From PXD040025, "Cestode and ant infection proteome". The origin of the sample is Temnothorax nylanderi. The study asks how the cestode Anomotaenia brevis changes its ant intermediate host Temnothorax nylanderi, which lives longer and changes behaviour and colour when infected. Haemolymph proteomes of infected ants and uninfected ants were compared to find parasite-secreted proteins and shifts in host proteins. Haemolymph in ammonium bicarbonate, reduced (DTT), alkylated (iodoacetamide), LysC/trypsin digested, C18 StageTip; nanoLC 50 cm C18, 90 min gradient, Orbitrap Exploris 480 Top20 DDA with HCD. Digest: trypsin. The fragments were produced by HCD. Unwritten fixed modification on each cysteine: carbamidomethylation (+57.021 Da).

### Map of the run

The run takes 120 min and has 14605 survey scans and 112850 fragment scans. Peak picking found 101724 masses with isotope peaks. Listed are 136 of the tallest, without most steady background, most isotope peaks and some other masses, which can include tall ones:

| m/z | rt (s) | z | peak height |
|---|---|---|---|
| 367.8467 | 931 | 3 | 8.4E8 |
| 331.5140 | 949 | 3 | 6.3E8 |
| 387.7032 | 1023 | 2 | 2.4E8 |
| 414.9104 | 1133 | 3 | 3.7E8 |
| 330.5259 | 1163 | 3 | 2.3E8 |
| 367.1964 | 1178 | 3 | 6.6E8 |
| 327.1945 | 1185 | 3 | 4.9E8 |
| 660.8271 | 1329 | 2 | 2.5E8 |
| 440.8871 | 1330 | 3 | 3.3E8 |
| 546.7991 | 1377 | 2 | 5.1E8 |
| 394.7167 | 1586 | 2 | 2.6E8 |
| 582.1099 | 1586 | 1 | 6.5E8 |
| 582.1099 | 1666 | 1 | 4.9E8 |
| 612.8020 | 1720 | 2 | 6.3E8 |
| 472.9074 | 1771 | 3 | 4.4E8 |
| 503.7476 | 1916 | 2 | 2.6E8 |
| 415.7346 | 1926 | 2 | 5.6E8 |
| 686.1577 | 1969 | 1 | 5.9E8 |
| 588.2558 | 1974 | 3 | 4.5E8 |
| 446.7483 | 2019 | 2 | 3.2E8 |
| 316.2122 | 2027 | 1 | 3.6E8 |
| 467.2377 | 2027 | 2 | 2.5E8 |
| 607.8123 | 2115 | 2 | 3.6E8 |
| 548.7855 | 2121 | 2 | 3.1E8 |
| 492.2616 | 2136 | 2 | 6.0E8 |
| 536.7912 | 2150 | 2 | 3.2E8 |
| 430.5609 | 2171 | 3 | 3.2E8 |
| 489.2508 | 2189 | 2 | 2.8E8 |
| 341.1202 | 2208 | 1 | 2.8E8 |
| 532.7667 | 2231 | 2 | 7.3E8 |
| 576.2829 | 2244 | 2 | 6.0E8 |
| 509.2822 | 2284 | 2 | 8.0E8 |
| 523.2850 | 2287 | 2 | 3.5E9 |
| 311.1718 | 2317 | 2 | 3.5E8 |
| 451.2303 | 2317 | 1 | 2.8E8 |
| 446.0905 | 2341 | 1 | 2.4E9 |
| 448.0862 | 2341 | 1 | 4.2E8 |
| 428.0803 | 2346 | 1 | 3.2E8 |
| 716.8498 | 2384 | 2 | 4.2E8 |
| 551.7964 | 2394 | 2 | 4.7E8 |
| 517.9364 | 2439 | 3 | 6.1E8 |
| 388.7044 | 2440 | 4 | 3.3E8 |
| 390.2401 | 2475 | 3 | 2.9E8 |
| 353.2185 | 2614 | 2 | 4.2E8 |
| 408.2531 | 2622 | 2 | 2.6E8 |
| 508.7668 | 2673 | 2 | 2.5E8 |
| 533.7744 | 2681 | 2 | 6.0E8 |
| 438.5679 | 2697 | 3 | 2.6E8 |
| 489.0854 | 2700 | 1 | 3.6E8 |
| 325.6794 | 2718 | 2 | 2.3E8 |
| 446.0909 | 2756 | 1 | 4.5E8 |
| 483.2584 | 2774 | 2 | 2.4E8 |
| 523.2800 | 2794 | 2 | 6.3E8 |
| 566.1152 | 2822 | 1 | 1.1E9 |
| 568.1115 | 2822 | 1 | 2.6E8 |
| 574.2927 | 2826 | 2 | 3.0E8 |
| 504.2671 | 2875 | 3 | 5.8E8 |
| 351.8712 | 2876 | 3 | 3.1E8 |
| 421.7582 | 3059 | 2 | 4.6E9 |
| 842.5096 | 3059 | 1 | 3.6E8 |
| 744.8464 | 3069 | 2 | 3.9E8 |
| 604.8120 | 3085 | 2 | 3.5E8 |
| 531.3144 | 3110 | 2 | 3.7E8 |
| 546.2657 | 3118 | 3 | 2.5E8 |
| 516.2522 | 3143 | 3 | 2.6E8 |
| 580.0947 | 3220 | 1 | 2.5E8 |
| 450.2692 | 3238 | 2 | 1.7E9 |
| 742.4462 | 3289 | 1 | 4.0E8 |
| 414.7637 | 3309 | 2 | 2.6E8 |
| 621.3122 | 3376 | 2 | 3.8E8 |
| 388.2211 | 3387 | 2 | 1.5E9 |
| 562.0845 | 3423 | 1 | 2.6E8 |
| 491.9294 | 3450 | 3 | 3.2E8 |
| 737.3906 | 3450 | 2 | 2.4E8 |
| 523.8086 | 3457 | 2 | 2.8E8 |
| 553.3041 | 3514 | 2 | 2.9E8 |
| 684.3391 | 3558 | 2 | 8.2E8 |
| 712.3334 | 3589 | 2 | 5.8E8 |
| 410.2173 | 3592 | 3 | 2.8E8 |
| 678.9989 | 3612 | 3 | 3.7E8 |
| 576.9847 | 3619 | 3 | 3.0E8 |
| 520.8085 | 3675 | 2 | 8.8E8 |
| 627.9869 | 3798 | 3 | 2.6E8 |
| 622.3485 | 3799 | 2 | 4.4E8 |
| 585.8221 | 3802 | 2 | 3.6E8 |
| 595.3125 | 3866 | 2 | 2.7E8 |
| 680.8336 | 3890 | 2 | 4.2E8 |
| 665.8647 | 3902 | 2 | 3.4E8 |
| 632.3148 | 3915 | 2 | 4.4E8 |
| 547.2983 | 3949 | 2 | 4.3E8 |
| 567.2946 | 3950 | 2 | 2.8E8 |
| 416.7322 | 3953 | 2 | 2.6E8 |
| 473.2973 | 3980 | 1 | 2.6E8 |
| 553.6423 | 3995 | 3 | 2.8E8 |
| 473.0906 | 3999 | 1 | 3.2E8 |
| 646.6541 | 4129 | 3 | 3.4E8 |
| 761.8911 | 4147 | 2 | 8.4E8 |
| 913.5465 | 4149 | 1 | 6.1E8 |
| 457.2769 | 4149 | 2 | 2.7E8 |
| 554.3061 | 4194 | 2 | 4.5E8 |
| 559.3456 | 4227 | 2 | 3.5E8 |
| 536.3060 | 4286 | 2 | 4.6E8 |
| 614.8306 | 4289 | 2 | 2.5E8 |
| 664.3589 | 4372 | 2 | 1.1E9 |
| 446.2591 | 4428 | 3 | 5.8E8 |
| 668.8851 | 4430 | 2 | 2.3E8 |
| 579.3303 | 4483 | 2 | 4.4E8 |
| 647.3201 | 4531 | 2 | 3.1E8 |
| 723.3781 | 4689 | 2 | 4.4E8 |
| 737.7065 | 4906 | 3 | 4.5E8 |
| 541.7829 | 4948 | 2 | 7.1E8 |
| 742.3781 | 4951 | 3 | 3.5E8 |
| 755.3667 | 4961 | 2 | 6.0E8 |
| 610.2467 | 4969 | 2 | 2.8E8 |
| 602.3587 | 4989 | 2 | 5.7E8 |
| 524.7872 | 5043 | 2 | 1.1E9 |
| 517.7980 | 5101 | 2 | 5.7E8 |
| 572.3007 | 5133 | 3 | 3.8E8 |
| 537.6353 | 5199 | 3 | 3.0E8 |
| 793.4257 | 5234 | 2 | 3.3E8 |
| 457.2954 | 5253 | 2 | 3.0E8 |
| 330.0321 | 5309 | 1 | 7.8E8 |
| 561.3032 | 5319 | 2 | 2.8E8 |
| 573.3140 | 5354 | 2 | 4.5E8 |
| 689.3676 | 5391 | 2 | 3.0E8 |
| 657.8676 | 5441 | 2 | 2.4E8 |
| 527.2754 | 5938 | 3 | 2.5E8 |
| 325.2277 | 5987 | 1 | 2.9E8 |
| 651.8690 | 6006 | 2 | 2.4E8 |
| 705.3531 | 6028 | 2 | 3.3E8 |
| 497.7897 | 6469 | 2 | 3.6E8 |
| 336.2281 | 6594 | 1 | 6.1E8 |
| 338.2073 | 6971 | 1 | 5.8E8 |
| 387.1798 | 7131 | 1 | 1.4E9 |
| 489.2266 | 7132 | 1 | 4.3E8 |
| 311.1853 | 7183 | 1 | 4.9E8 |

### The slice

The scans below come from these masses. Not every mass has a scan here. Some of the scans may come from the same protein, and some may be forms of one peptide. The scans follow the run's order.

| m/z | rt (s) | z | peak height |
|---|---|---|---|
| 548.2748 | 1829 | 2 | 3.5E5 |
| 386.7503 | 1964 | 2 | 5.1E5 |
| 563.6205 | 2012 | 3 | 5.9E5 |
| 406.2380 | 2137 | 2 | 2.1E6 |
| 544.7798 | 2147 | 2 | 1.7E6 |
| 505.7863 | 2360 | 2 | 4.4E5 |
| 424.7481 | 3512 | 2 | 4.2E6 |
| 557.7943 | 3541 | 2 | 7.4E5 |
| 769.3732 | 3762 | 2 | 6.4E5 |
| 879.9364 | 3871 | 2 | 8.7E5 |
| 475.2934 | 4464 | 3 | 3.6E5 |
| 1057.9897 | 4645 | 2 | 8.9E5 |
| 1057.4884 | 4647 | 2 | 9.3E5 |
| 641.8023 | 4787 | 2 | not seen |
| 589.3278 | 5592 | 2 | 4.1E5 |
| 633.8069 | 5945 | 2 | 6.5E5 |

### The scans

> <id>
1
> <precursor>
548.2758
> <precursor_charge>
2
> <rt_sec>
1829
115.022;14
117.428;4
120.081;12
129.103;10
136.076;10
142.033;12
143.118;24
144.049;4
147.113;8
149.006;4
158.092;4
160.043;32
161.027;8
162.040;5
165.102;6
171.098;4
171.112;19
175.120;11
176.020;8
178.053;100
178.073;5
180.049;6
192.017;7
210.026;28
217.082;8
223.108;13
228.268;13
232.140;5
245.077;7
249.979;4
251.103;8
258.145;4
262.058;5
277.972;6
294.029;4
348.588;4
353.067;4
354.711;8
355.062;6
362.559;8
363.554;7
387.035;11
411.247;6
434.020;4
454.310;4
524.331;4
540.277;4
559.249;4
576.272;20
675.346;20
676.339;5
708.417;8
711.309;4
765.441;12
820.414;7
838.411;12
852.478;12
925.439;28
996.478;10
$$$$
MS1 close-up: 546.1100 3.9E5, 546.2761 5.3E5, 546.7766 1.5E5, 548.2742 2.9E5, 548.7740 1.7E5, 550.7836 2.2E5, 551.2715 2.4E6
Candidate: VASYVNTEGR
Confidence in the match: high, 99%
Source protein: NADH-ubiquinone oxidoreductase 75 kDa subunit, mitochondrial (LOC112458826, A0A6J1QAN8, Temnothorax curvispinosus)
Annotated peaks: imm Y at 136.08, a2 at 143.12, y1-NH3 at 158.09, b2 at 171.11, y1 at 175.12, y2 at 232.14, b3 at 258.15, y5-NH3 at 559.25, y5 at 576.27, y6 at 675.35, y7 at 838.41, y8 at 925.44, y9 at 996.48

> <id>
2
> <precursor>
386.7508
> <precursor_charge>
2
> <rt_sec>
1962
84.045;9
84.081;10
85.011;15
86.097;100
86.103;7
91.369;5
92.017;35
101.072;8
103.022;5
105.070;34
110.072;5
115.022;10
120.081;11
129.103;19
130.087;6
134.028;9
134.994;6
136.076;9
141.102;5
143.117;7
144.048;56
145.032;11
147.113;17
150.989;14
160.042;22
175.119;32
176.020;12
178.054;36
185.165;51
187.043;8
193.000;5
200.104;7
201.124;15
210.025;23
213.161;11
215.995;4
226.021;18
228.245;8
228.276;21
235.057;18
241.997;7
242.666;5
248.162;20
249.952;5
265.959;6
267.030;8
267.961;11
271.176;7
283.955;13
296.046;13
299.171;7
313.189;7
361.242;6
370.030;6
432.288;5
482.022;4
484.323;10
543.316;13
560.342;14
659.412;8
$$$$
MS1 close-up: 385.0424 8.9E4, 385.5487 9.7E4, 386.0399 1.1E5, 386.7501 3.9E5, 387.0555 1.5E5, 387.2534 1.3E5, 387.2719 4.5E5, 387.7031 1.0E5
Candidate: LVQAITK
Confidence in the match: high, 99%
Source protein: Acyl-CoA Delta(11) desaturase (DBV15_04859, A0A4S2JAN0, Temnothorax longispinosus)
Annotated peaks: imm Q-NH3 at 84.05, imm K-NH3 at 84.08, imm L/I at 86.10, imm Q at 101.07, y1-H2O at 129.10, y1-NH3 at 130.09, y1 at 147.11, a2 at 185.17, b2 at 213.16, y2 at 248.16, int. VQA at 299.17, int. QAI at 313.19, y3 at 361.24, y4 at 432.29, y5-NH3 at 543.32, y5 at 560.34, y6 at 659.41

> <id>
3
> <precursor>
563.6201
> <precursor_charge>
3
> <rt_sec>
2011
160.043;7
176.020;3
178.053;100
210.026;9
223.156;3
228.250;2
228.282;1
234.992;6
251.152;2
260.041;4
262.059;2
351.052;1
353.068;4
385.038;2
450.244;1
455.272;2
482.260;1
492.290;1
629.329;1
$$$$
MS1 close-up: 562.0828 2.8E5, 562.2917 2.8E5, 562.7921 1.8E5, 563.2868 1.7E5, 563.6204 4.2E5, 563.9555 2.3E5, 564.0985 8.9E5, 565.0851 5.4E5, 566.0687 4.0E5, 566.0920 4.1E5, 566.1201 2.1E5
Candidate: RQAVTNSSNTFYATK via the M+1 peak
Confidence in the match: low, 60%
Other contenders: other - low, 40%
Source protein: Heat shock 70 kDa protein cognate 5 (LOC112456865, A0A6J1PZT2, Temnothorax curvispinosus), if the peptide is right
Annotated peaks: b4 at 455.27, y4 at 482.26, y5 at 629.33

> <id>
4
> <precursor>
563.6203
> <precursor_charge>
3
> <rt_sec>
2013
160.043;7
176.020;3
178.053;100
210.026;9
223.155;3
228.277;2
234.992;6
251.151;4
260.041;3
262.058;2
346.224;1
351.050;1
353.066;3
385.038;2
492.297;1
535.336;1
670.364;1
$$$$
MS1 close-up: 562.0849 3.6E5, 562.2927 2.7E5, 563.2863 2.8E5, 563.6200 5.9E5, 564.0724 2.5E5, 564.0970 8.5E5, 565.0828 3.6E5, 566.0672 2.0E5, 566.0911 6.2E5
Candidate: RQAVTNSSNTFYATK via the M+1 peak
Confidence in the match: low, 40%
Other contenders: other - low, 60%
Source protein: Heat shock 70 kDa protein cognate 5 (LOC112456865, A0A6J1PZT2, Temnothorax curvispinosus), if the peptide is right
Annotated peaks: b6 at 670.36

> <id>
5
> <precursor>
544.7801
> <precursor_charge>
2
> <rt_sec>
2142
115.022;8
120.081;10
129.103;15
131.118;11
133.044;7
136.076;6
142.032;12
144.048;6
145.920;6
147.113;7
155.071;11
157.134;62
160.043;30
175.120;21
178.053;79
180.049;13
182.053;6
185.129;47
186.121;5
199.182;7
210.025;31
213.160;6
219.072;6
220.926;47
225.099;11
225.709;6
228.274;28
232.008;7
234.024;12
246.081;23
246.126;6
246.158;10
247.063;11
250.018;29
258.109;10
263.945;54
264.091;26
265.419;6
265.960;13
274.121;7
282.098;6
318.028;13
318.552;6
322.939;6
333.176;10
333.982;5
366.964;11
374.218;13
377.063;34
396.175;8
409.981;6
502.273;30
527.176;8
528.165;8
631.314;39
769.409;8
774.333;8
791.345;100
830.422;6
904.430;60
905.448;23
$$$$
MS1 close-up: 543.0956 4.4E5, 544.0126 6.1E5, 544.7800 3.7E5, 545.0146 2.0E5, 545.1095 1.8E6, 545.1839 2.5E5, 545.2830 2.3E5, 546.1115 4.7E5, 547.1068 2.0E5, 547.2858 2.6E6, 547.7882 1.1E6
Candidate: ALLCEQQAR
Confidence in the match: high, 99%
Source protein: Uncharacterized protein LOC112466991 (LOC112466991, A0A6J1RAB0, Temnothorax curvispinosus)
Annotated peaks: imm C(cam) at 133.04, a2 at 157.13, y1 at 175.12, b2 at 185.13, y2 at 246.16, y3 at 374.22, y6^2 at 396.18, y4 at 502.27, y5 at 631.31, y6-NH3 at 774.33, y6 at 791.35, y7 at 904.43

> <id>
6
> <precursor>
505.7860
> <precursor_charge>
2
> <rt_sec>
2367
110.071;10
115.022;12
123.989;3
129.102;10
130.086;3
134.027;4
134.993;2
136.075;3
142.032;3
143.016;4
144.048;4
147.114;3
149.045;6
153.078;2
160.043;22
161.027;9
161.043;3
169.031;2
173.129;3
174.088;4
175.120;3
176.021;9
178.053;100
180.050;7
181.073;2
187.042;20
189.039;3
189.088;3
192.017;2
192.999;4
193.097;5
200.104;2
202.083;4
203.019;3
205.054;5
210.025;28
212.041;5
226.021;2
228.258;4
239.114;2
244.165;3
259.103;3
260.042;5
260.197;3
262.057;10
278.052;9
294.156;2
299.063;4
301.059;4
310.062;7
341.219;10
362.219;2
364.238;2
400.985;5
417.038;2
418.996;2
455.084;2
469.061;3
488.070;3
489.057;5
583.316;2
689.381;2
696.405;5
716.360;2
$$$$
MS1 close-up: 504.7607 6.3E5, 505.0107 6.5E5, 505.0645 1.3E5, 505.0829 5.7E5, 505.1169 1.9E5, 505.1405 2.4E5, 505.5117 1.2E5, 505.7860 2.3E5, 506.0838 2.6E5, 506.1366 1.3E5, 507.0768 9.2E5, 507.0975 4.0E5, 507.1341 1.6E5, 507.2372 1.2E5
Candidate: NSILNQPPK
Confidence in the match: fairly high, 90%
Source protein: Acyl-CoA Delta(11) desaturase (DBV15_04859, A0A4S2JAN0, Temnothorax longispinosus)
Annotated peaks: y1-H2O at 129.10, y1-NH3 at 130.09, y1 at 147.11, a2 at 174.09, b2 at 202.08, y2 at 244.17, y3 at 341.22, y5 at 583.32, y6 at 696.41

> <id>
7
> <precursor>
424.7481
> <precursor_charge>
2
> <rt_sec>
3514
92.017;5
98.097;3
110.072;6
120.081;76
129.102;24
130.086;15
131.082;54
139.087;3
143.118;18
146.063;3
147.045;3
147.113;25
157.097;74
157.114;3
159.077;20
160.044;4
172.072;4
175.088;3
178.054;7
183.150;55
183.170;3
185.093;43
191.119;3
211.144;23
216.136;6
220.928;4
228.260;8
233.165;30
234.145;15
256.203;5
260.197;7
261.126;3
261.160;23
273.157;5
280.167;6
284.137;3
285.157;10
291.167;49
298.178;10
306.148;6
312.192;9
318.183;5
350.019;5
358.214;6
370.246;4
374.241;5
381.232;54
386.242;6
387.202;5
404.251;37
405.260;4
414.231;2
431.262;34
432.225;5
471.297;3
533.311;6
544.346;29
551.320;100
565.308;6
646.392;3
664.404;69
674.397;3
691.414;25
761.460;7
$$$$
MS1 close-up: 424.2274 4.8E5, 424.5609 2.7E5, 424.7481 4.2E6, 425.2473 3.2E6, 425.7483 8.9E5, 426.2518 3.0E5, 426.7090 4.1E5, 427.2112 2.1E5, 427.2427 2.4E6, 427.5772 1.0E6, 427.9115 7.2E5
Candidate: SPIFLGSK
Confidence in the match: high, 99%
Source protein: Fructose-1,6-bisphosphatase isozyme 2 (LOC112458978, A0A6J1QB95, Temnothorax curvispinosus)
Annotated peaks: imm F at 120.08, y1-H2O at 129.10, y1-NH3 at 130.09, y1 at 147.11, a2 at 157.10, int. PI-CO at 183.15, b2 at 185.09, int. PI at 211.14, y2-H2O at 216.14, int. IF-CO at 233.17, y2 at 234.15, int. IF at 261.16, y3-H2O at 273.16, b3-H2O at 280.17, y3 at 291.17, b3 at 298.18, int. FLG at 318.18, int. PIF at 358.21, y7^2 at 381.23, y4-H2O at 386.24, y4 at 404.25, int. PIFL at 471.30, y5-H2O at 533.31, y5 at 551.32, y6-H2O at 646.39, y6 at 664.40, y7 at 761.46

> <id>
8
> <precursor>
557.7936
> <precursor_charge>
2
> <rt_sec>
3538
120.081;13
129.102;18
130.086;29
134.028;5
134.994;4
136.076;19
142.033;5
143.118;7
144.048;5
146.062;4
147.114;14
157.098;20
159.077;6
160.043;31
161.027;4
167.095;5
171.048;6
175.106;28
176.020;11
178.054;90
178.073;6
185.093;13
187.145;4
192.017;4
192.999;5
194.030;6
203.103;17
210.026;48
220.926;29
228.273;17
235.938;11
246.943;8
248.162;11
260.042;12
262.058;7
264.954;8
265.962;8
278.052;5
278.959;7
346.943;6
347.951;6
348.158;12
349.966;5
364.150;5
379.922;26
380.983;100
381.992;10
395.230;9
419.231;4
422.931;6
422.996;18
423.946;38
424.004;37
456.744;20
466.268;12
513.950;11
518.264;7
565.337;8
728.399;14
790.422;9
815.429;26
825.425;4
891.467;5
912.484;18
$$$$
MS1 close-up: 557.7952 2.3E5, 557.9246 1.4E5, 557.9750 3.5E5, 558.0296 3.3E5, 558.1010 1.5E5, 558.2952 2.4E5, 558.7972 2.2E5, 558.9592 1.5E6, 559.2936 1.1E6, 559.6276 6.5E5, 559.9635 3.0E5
Candidate: TTPSYVAFTK
Confidence in the match: high, 99%
Source protein: Heat shock 70 kDa protein cognate 5 (LOC112456865, A0A6J1PZT2, Temnothorax curvispinosus)
Annotated peaks: imm F at 120.08, y1-H2O at 129.10, y1-NH3 at 130.09, imm Y at 136.08, y1 at 147.11, a2 at 175.11, b2-H2O at 185.09, b2 at 203.10, y2 at 248.16, int. PSY at 348.16, y3 at 395.23, int. VAFT at 419.23, y8^2 at 456.74, y4 at 466.27, int. PSYVA at 518.26, y5 at 565.34, y6 at 728.40, y7 at 815.43, y8 at 912.48

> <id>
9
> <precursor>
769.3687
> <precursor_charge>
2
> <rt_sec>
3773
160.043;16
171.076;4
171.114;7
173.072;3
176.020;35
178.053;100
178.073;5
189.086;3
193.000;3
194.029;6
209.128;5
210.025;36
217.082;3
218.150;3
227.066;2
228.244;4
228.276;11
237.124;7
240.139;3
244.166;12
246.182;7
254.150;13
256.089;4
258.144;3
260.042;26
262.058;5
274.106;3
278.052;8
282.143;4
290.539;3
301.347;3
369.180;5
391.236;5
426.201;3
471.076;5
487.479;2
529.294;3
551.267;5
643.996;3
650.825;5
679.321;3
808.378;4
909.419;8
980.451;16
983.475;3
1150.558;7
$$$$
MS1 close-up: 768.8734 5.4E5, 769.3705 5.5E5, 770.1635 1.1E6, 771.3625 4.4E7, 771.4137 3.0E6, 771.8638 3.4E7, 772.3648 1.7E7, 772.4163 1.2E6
Candidate: LGSEGLATEQCFPK via the M+1 peak
Confidence in the match: fairly high, 90%
Source protein: NADH-ubiquinone oxidoreductase 75 kDa subunit, mitochondrial (LOC112458826, A0A6J1QAN8, Temnothorax curvispinosus)
Annotated peaks: b2 at 171.11, b3-H2O at 240.14, y2 at 244.17, b3 at 258.14, b4-H2O at 369.18, y3 at 391.24, b5-H2O at 426.20, y4 at 551.27, y5 at 679.32, y6 at 808.38, y7 at 909.42, y8 at 980.45, y10 at 1150.56

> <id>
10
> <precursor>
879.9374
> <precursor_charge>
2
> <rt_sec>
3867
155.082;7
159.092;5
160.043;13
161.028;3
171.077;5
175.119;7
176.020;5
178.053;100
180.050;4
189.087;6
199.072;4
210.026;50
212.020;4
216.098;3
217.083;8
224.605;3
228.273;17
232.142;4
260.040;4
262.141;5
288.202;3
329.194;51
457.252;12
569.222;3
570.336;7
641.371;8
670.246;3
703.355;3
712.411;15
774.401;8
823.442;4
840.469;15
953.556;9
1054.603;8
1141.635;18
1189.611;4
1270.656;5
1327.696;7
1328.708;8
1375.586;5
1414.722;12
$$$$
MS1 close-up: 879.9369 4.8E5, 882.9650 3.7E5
Candidate: SEQSGESTLQAALQPGR
Confidence in the match: high, 99%
Source protein: Fructose-1,6-bisphosphatase isozyme 2 (LOC112458978, A0A6J1QB95, Temnothorax curvispinosus)
Annotated peaks: int. PG at 155.08, y1 at 175.12, a2 at 189.09, b2-H2O at 199.07, int. QS at 216.10, b2 at 217.08, y2 at 232.14, y3 at 329.19, y4 at 457.25, y5 at 570.34, y6 at 641.37, y7 at 712.41, y8-NH3 at 823.44, y8 at 840.47, y9 at 953.56, y10 at 1054.60, y11 at 1141.64, y13 at 1327.70, y13 M+1 at 1328.71, y14 at 1414.72

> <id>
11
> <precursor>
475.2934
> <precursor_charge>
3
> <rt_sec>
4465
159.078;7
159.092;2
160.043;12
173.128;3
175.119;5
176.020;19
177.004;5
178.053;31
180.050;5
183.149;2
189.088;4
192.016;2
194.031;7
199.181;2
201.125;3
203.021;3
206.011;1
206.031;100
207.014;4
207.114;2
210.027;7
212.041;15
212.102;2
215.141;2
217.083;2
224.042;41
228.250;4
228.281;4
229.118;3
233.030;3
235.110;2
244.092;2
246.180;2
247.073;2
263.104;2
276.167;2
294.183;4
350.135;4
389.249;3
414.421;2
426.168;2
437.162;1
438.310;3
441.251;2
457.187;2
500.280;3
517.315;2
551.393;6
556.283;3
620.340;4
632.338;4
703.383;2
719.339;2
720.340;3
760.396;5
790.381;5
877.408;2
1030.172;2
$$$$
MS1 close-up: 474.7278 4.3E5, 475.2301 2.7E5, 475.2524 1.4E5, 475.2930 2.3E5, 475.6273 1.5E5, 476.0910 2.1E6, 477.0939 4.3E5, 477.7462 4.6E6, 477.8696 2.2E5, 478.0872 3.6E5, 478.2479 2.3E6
Candidate: KPLVILGADQLTR
Confidence in the match: fairly high, 90%
Source protein: NADH-ubiquinone oxidoreductase 75 kDa subunit, mitochondrial (LOC112458826, A0A6J1QAN8, Temnothorax curvispinosus)
Annotated peaks: y1 at 175.12, y2 at 276.17, y3 at 389.25, b4 at 438.31, y4-NH3 at 500.28, y4 at 517.32, b5 at 551.39, y5 at 632.34, y7 at 760.40
Another precursor seems to contribute: ASAYDFFK (2+), giving b2 at 159.08, y2 at 294.18, y3 at 441.25, y5 at 719.34, y6 at 790.38, y7 at 877.41

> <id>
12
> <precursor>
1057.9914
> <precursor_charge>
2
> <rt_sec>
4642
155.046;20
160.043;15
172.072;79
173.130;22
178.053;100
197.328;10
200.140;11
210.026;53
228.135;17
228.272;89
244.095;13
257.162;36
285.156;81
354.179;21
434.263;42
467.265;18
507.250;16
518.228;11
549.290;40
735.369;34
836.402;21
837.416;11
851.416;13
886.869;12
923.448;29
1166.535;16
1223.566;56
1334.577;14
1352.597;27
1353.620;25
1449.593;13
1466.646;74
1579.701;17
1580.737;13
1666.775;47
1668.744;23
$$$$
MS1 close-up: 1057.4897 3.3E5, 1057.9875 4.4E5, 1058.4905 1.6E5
Candidate: GNIYSINEGNESTWDSSIK via the M+1 peak
Confidence in the match: high, 99%
Source protein: Fructose-1,6-bisphosphatase isozyme 2 (LOC112458978, A0A6J1QB95, Temnothorax curvispinosus)
Annotated peaks: b2-NH3 at 155.05, b2 at 172.07, int. NI-CO at 200.14, int. NI at 228.14, int. NE at 244.10, a3 at 257.16, b3 at 285.16, y4 at 434.26, b5-NH3 at 518.23, y5 at 549.29, y6 at 735.37, y8 at 923.45, y10 at 1166.54, y11 at 1223.57, y12-H2O at 1334.58, y12 at 1352.60, y13 at 1466.65, y15 at 1666.78

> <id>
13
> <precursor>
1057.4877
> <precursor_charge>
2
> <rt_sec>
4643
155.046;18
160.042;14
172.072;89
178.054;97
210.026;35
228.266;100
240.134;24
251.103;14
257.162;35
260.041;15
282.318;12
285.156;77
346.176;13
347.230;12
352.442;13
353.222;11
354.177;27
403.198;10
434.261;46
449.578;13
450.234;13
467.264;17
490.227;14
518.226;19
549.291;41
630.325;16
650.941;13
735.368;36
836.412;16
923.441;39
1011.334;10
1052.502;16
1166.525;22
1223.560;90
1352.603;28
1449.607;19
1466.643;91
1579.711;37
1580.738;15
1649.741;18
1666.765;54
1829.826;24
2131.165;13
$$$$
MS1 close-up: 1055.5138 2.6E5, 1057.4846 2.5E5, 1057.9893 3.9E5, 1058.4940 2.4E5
Candidate: GNIYSINEGNESTWDSSIK
Confidence in the match: high, 99%
Source protein: Fructose-1,6-bisphosphatase isozyme 2 (LOC112458978, A0A6J1QB95, Temnothorax curvispinosus)
Annotated peaks: b2-NH3 at 155.05, b2 at 172.07, int. YS at 251.10, a3 at 257.16, b3 at 285.16, y3 at 347.23, y4 at 434.26, b5-NH3 at 518.23, y5 at 549.29, b6-H2O at 630.33, y6 at 735.37, y7 at 836.41, y8 at 923.44, y9 at 1052.50, y10 at 1166.53, y11 at 1223.56, y12 at 1352.60, y13-NH3 at 1449.61, y13 at 1466.64, y14 at 1579.71, y15-NH3 at 1649.74, y15 at 1666.77, y16 at 1829.83

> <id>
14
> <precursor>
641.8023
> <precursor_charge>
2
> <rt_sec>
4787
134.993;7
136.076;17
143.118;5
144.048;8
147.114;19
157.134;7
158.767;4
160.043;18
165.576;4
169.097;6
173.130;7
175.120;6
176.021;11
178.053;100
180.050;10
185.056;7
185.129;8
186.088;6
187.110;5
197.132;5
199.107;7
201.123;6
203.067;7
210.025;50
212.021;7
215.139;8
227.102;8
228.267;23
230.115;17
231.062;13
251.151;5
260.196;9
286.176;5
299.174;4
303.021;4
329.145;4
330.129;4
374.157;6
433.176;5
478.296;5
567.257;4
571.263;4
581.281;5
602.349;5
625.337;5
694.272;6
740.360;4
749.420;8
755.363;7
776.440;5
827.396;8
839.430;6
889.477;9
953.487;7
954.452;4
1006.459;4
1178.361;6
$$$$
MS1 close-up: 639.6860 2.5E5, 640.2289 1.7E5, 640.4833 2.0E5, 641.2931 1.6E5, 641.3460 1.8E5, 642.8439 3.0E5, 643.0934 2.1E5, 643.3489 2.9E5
Candidate: DDVNDVM(+15.99)AFIK
Confidence in the match: fairly high, 90%
Source protein: Fructose-1,6-bisphosphatase isozyme 2 (LOC112458978, A0A6J1QB95, Temnothorax curvispinosus)
Annotated peaks: y1 at 147.11, a2 at 203.07, b2 at 231.06, y2 at 260.20, b3 at 330.13, y4 at 478.30, y5 at 625.34, y7 at 839.43, y8-CH4SO at 889.48, y8 at 953.49

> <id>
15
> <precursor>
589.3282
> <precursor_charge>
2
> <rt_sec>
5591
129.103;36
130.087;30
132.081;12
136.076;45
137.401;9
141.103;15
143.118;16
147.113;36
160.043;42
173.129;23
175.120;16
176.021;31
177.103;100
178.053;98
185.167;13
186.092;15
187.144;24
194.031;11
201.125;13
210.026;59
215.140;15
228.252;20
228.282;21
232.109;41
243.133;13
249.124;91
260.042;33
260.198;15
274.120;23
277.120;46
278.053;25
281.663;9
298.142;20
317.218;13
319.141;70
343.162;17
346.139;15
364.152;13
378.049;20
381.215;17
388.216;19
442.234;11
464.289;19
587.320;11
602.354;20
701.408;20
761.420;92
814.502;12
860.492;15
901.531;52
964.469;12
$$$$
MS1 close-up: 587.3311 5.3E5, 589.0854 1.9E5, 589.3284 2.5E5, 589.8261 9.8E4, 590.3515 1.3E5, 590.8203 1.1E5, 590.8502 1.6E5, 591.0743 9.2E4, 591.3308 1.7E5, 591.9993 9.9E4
Candidate: FESLVNDLIK
Confidence in the match: high, 99%
Source protein: Heat shock 70 kDa protein cognate 5 (LOC112456865, A0A6J1PZT2, Temnothorax curvispinosus)
Annotated peaks: y1-H2O at 129.10, y1-NH3 at 130.09, y1 at 147.11, a2 at 249.12, y2 at 260.20, b2 at 277.12, int. NDL at 343.16, b3-H2O at 346.14, b3 at 364.15, int. LVND at 442.23, y5 at 602.35, y6 at 701.41, y7 at 814.50, y8 at 901.53

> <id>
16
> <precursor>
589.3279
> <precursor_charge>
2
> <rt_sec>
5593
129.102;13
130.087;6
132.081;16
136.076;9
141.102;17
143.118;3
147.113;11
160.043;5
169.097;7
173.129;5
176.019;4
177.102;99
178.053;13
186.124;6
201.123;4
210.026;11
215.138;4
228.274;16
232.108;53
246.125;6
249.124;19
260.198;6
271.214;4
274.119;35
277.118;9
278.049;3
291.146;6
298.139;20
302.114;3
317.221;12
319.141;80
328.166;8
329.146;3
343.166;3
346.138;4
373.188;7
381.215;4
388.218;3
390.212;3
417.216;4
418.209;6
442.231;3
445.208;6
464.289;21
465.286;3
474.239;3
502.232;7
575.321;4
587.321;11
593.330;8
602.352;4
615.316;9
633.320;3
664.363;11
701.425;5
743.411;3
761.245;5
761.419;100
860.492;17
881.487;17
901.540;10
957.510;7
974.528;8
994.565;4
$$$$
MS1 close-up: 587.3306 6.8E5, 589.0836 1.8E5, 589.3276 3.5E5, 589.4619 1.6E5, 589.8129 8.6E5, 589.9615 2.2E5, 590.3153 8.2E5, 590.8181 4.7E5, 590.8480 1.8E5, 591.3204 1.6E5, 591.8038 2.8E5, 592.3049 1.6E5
Same precursor as scan 15 and at about the same time. Shared peaks include that scan's b2, y1, y2, y5, y6 and y8.
Candidate: FESLVNDLIK
Confidence in the match: fairly high, 90%
Source protein: Heat shock 70 kDa protein cognate 5 (LOC112456865, A0A6J1PZT2, Temnothorax curvispinosus)
Annotated peaks: y1-H2O at 129.10, y1-NH3 at 130.09, y1 at 147.11, a2 at 249.12, y2 at 260.20, b2 at 277.12, b3-H2O at 346.14, y5 at 602.35, y6 at 701.43, y8 at 901.54

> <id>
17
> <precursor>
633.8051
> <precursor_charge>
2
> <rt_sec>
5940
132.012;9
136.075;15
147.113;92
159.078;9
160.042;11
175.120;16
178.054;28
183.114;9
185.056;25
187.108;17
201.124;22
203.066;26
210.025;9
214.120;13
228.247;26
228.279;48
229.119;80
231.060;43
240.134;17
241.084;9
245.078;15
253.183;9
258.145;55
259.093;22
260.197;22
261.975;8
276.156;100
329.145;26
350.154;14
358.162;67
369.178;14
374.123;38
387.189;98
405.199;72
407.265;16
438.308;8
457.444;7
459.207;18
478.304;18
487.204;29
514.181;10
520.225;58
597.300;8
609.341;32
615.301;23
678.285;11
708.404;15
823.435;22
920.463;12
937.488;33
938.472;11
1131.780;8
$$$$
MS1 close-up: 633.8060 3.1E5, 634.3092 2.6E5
Against scan 14, this peptide measures about 15.99 Da lighter. The peaks in common include scan 14's b2, y1, y2 and y4. Shifted by that mass: that scan's y5 to 609.34, y7 to 823.44, y8 to 937.49.
Candidate: DDVNDVMAFIK
Confidence in the match: high, 99%
Source protein: Fructose-1,6-bisphosphatase isozyme 2 (LOC112458978, A0A6J1QB95, Temnothorax curvispinosus)
Annotated peaks: y1 at 147.11, a2 at 203.07, b2 at 231.06, y2 at 260.20, int. DVN at 329.15, int. MAF at 350.15, y3 at 407.27, y4 at 478.30, y5 at 609.34, y6 at 708.40, y7 at 823.44, y8-NH3 at 920.46, y8 at 937.49

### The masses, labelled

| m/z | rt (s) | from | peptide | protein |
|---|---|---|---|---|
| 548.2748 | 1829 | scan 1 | VASYVNTEGR | NADH-ubiquinone oxidoreductase 75 kDa subunit, mitochondrial (A0A6J1QAN8) |
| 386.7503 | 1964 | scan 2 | LVQAITK | Acyl-CoA Delta(11) desaturase (A0A4S2JAN0) |
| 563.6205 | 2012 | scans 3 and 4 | RQAVTNSSNTFYATK via the M+1 peak (uncertain) | Heat shock 70 kDa protein cognate 5 (A0A6J1PZT2), if the peptide is right |
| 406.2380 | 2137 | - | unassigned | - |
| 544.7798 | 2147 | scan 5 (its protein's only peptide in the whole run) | ALLCEQQAR | Uncharacterized protein LOC112466991 (A0A6J1RAB0) (rests on one peptide) |
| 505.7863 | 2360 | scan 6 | NSILNQPPK | Acyl-CoA Delta(11) desaturase (A0A4S2JAN0) |
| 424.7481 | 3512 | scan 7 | SPIFLGSK | Fructose-1,6-bisphosphatase isozyme 2 (A0A6J1QB95) |
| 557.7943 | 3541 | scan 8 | TTPSYVAFTK | Heat shock 70 kDa protein cognate 5 (A0A6J1PZT2) |
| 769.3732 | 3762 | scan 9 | LGSEGLATEQCFPK via the M+1 peak | NADH-ubiquinone oxidoreductase 75 kDa subunit, mitochondrial (A0A6J1QAN8) |
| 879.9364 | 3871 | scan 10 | SEQSGESTLQAALQPGR | Fructose-1,6-bisphosphatase isozyme 2 (A0A6J1QB95) |
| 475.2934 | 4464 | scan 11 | KPLVILGADQLTR | NADH-ubiquinone oxidoreductase 75 kDa subunit, mitochondrial (A0A6J1QAN8) |
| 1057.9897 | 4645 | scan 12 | GNIYSINEGNESTWDSSIK via the M+1 peak | Fructose-1,6-bisphosphatase isozyme 2 (A0A6J1QB95) |
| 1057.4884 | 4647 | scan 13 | GNIYSINEGNESTWDSSIK | Fructose-1,6-bisphosphatase isozyme 2 (A0A6J1QB95) |
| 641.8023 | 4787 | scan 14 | DDVNDVM(+15.99)AFIK | Fructose-1,6-bisphosphatase isozyme 2 (A0A6J1QB95) |
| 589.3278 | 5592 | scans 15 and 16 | FESLVNDLIK | Heat shock 70 kDa protein cognate 5 (A0A6J1PZT2) |
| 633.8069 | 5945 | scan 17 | DDVNDVMAFIK | Fructose-1,6-bisphosphatase isozyme 2 (A0A6J1QB95) |

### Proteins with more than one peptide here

- Scans 1, 9 and 11: 3 peptides of NADH-ubiquinone oxidoreductase 75 kDa subunit, mitochondrial (LOC112458826, A0A6J1QAN8, Temnothorax curvispinosus). These scans cover residues 366-379, 476-488 and 597-606 of its 727 residues.
- Scans 2 and 6: 2 peptides of Acyl-CoA Delta(11) desaturase (DBV15_04859, A0A4S2JAN0, Temnothorax longispinosus). These scans cover residues 17-23 and 27-35 of its 341 residues.
- Scans 7, 10, 12, 13, 14 and 17: 4 peptides of Fructose-1,6-bisphosphatase isozyme 2 (LOC112458978, A0A6J1QB95, Temnothorax curvispinosus). These scans cover residues 145-161, 210-228 and 317-335 of its 340 residues.
- Scans 8, 15 and 16: 2 peptides of Heat shock 70 kDa protein cognate 5 (LOC112456865, A0A6J1PZT2, Temnothorax curvispinosus). These scans cover residues 90-99 and 356-365 of its 683 residues. Scans 3 and 4 may belong here too.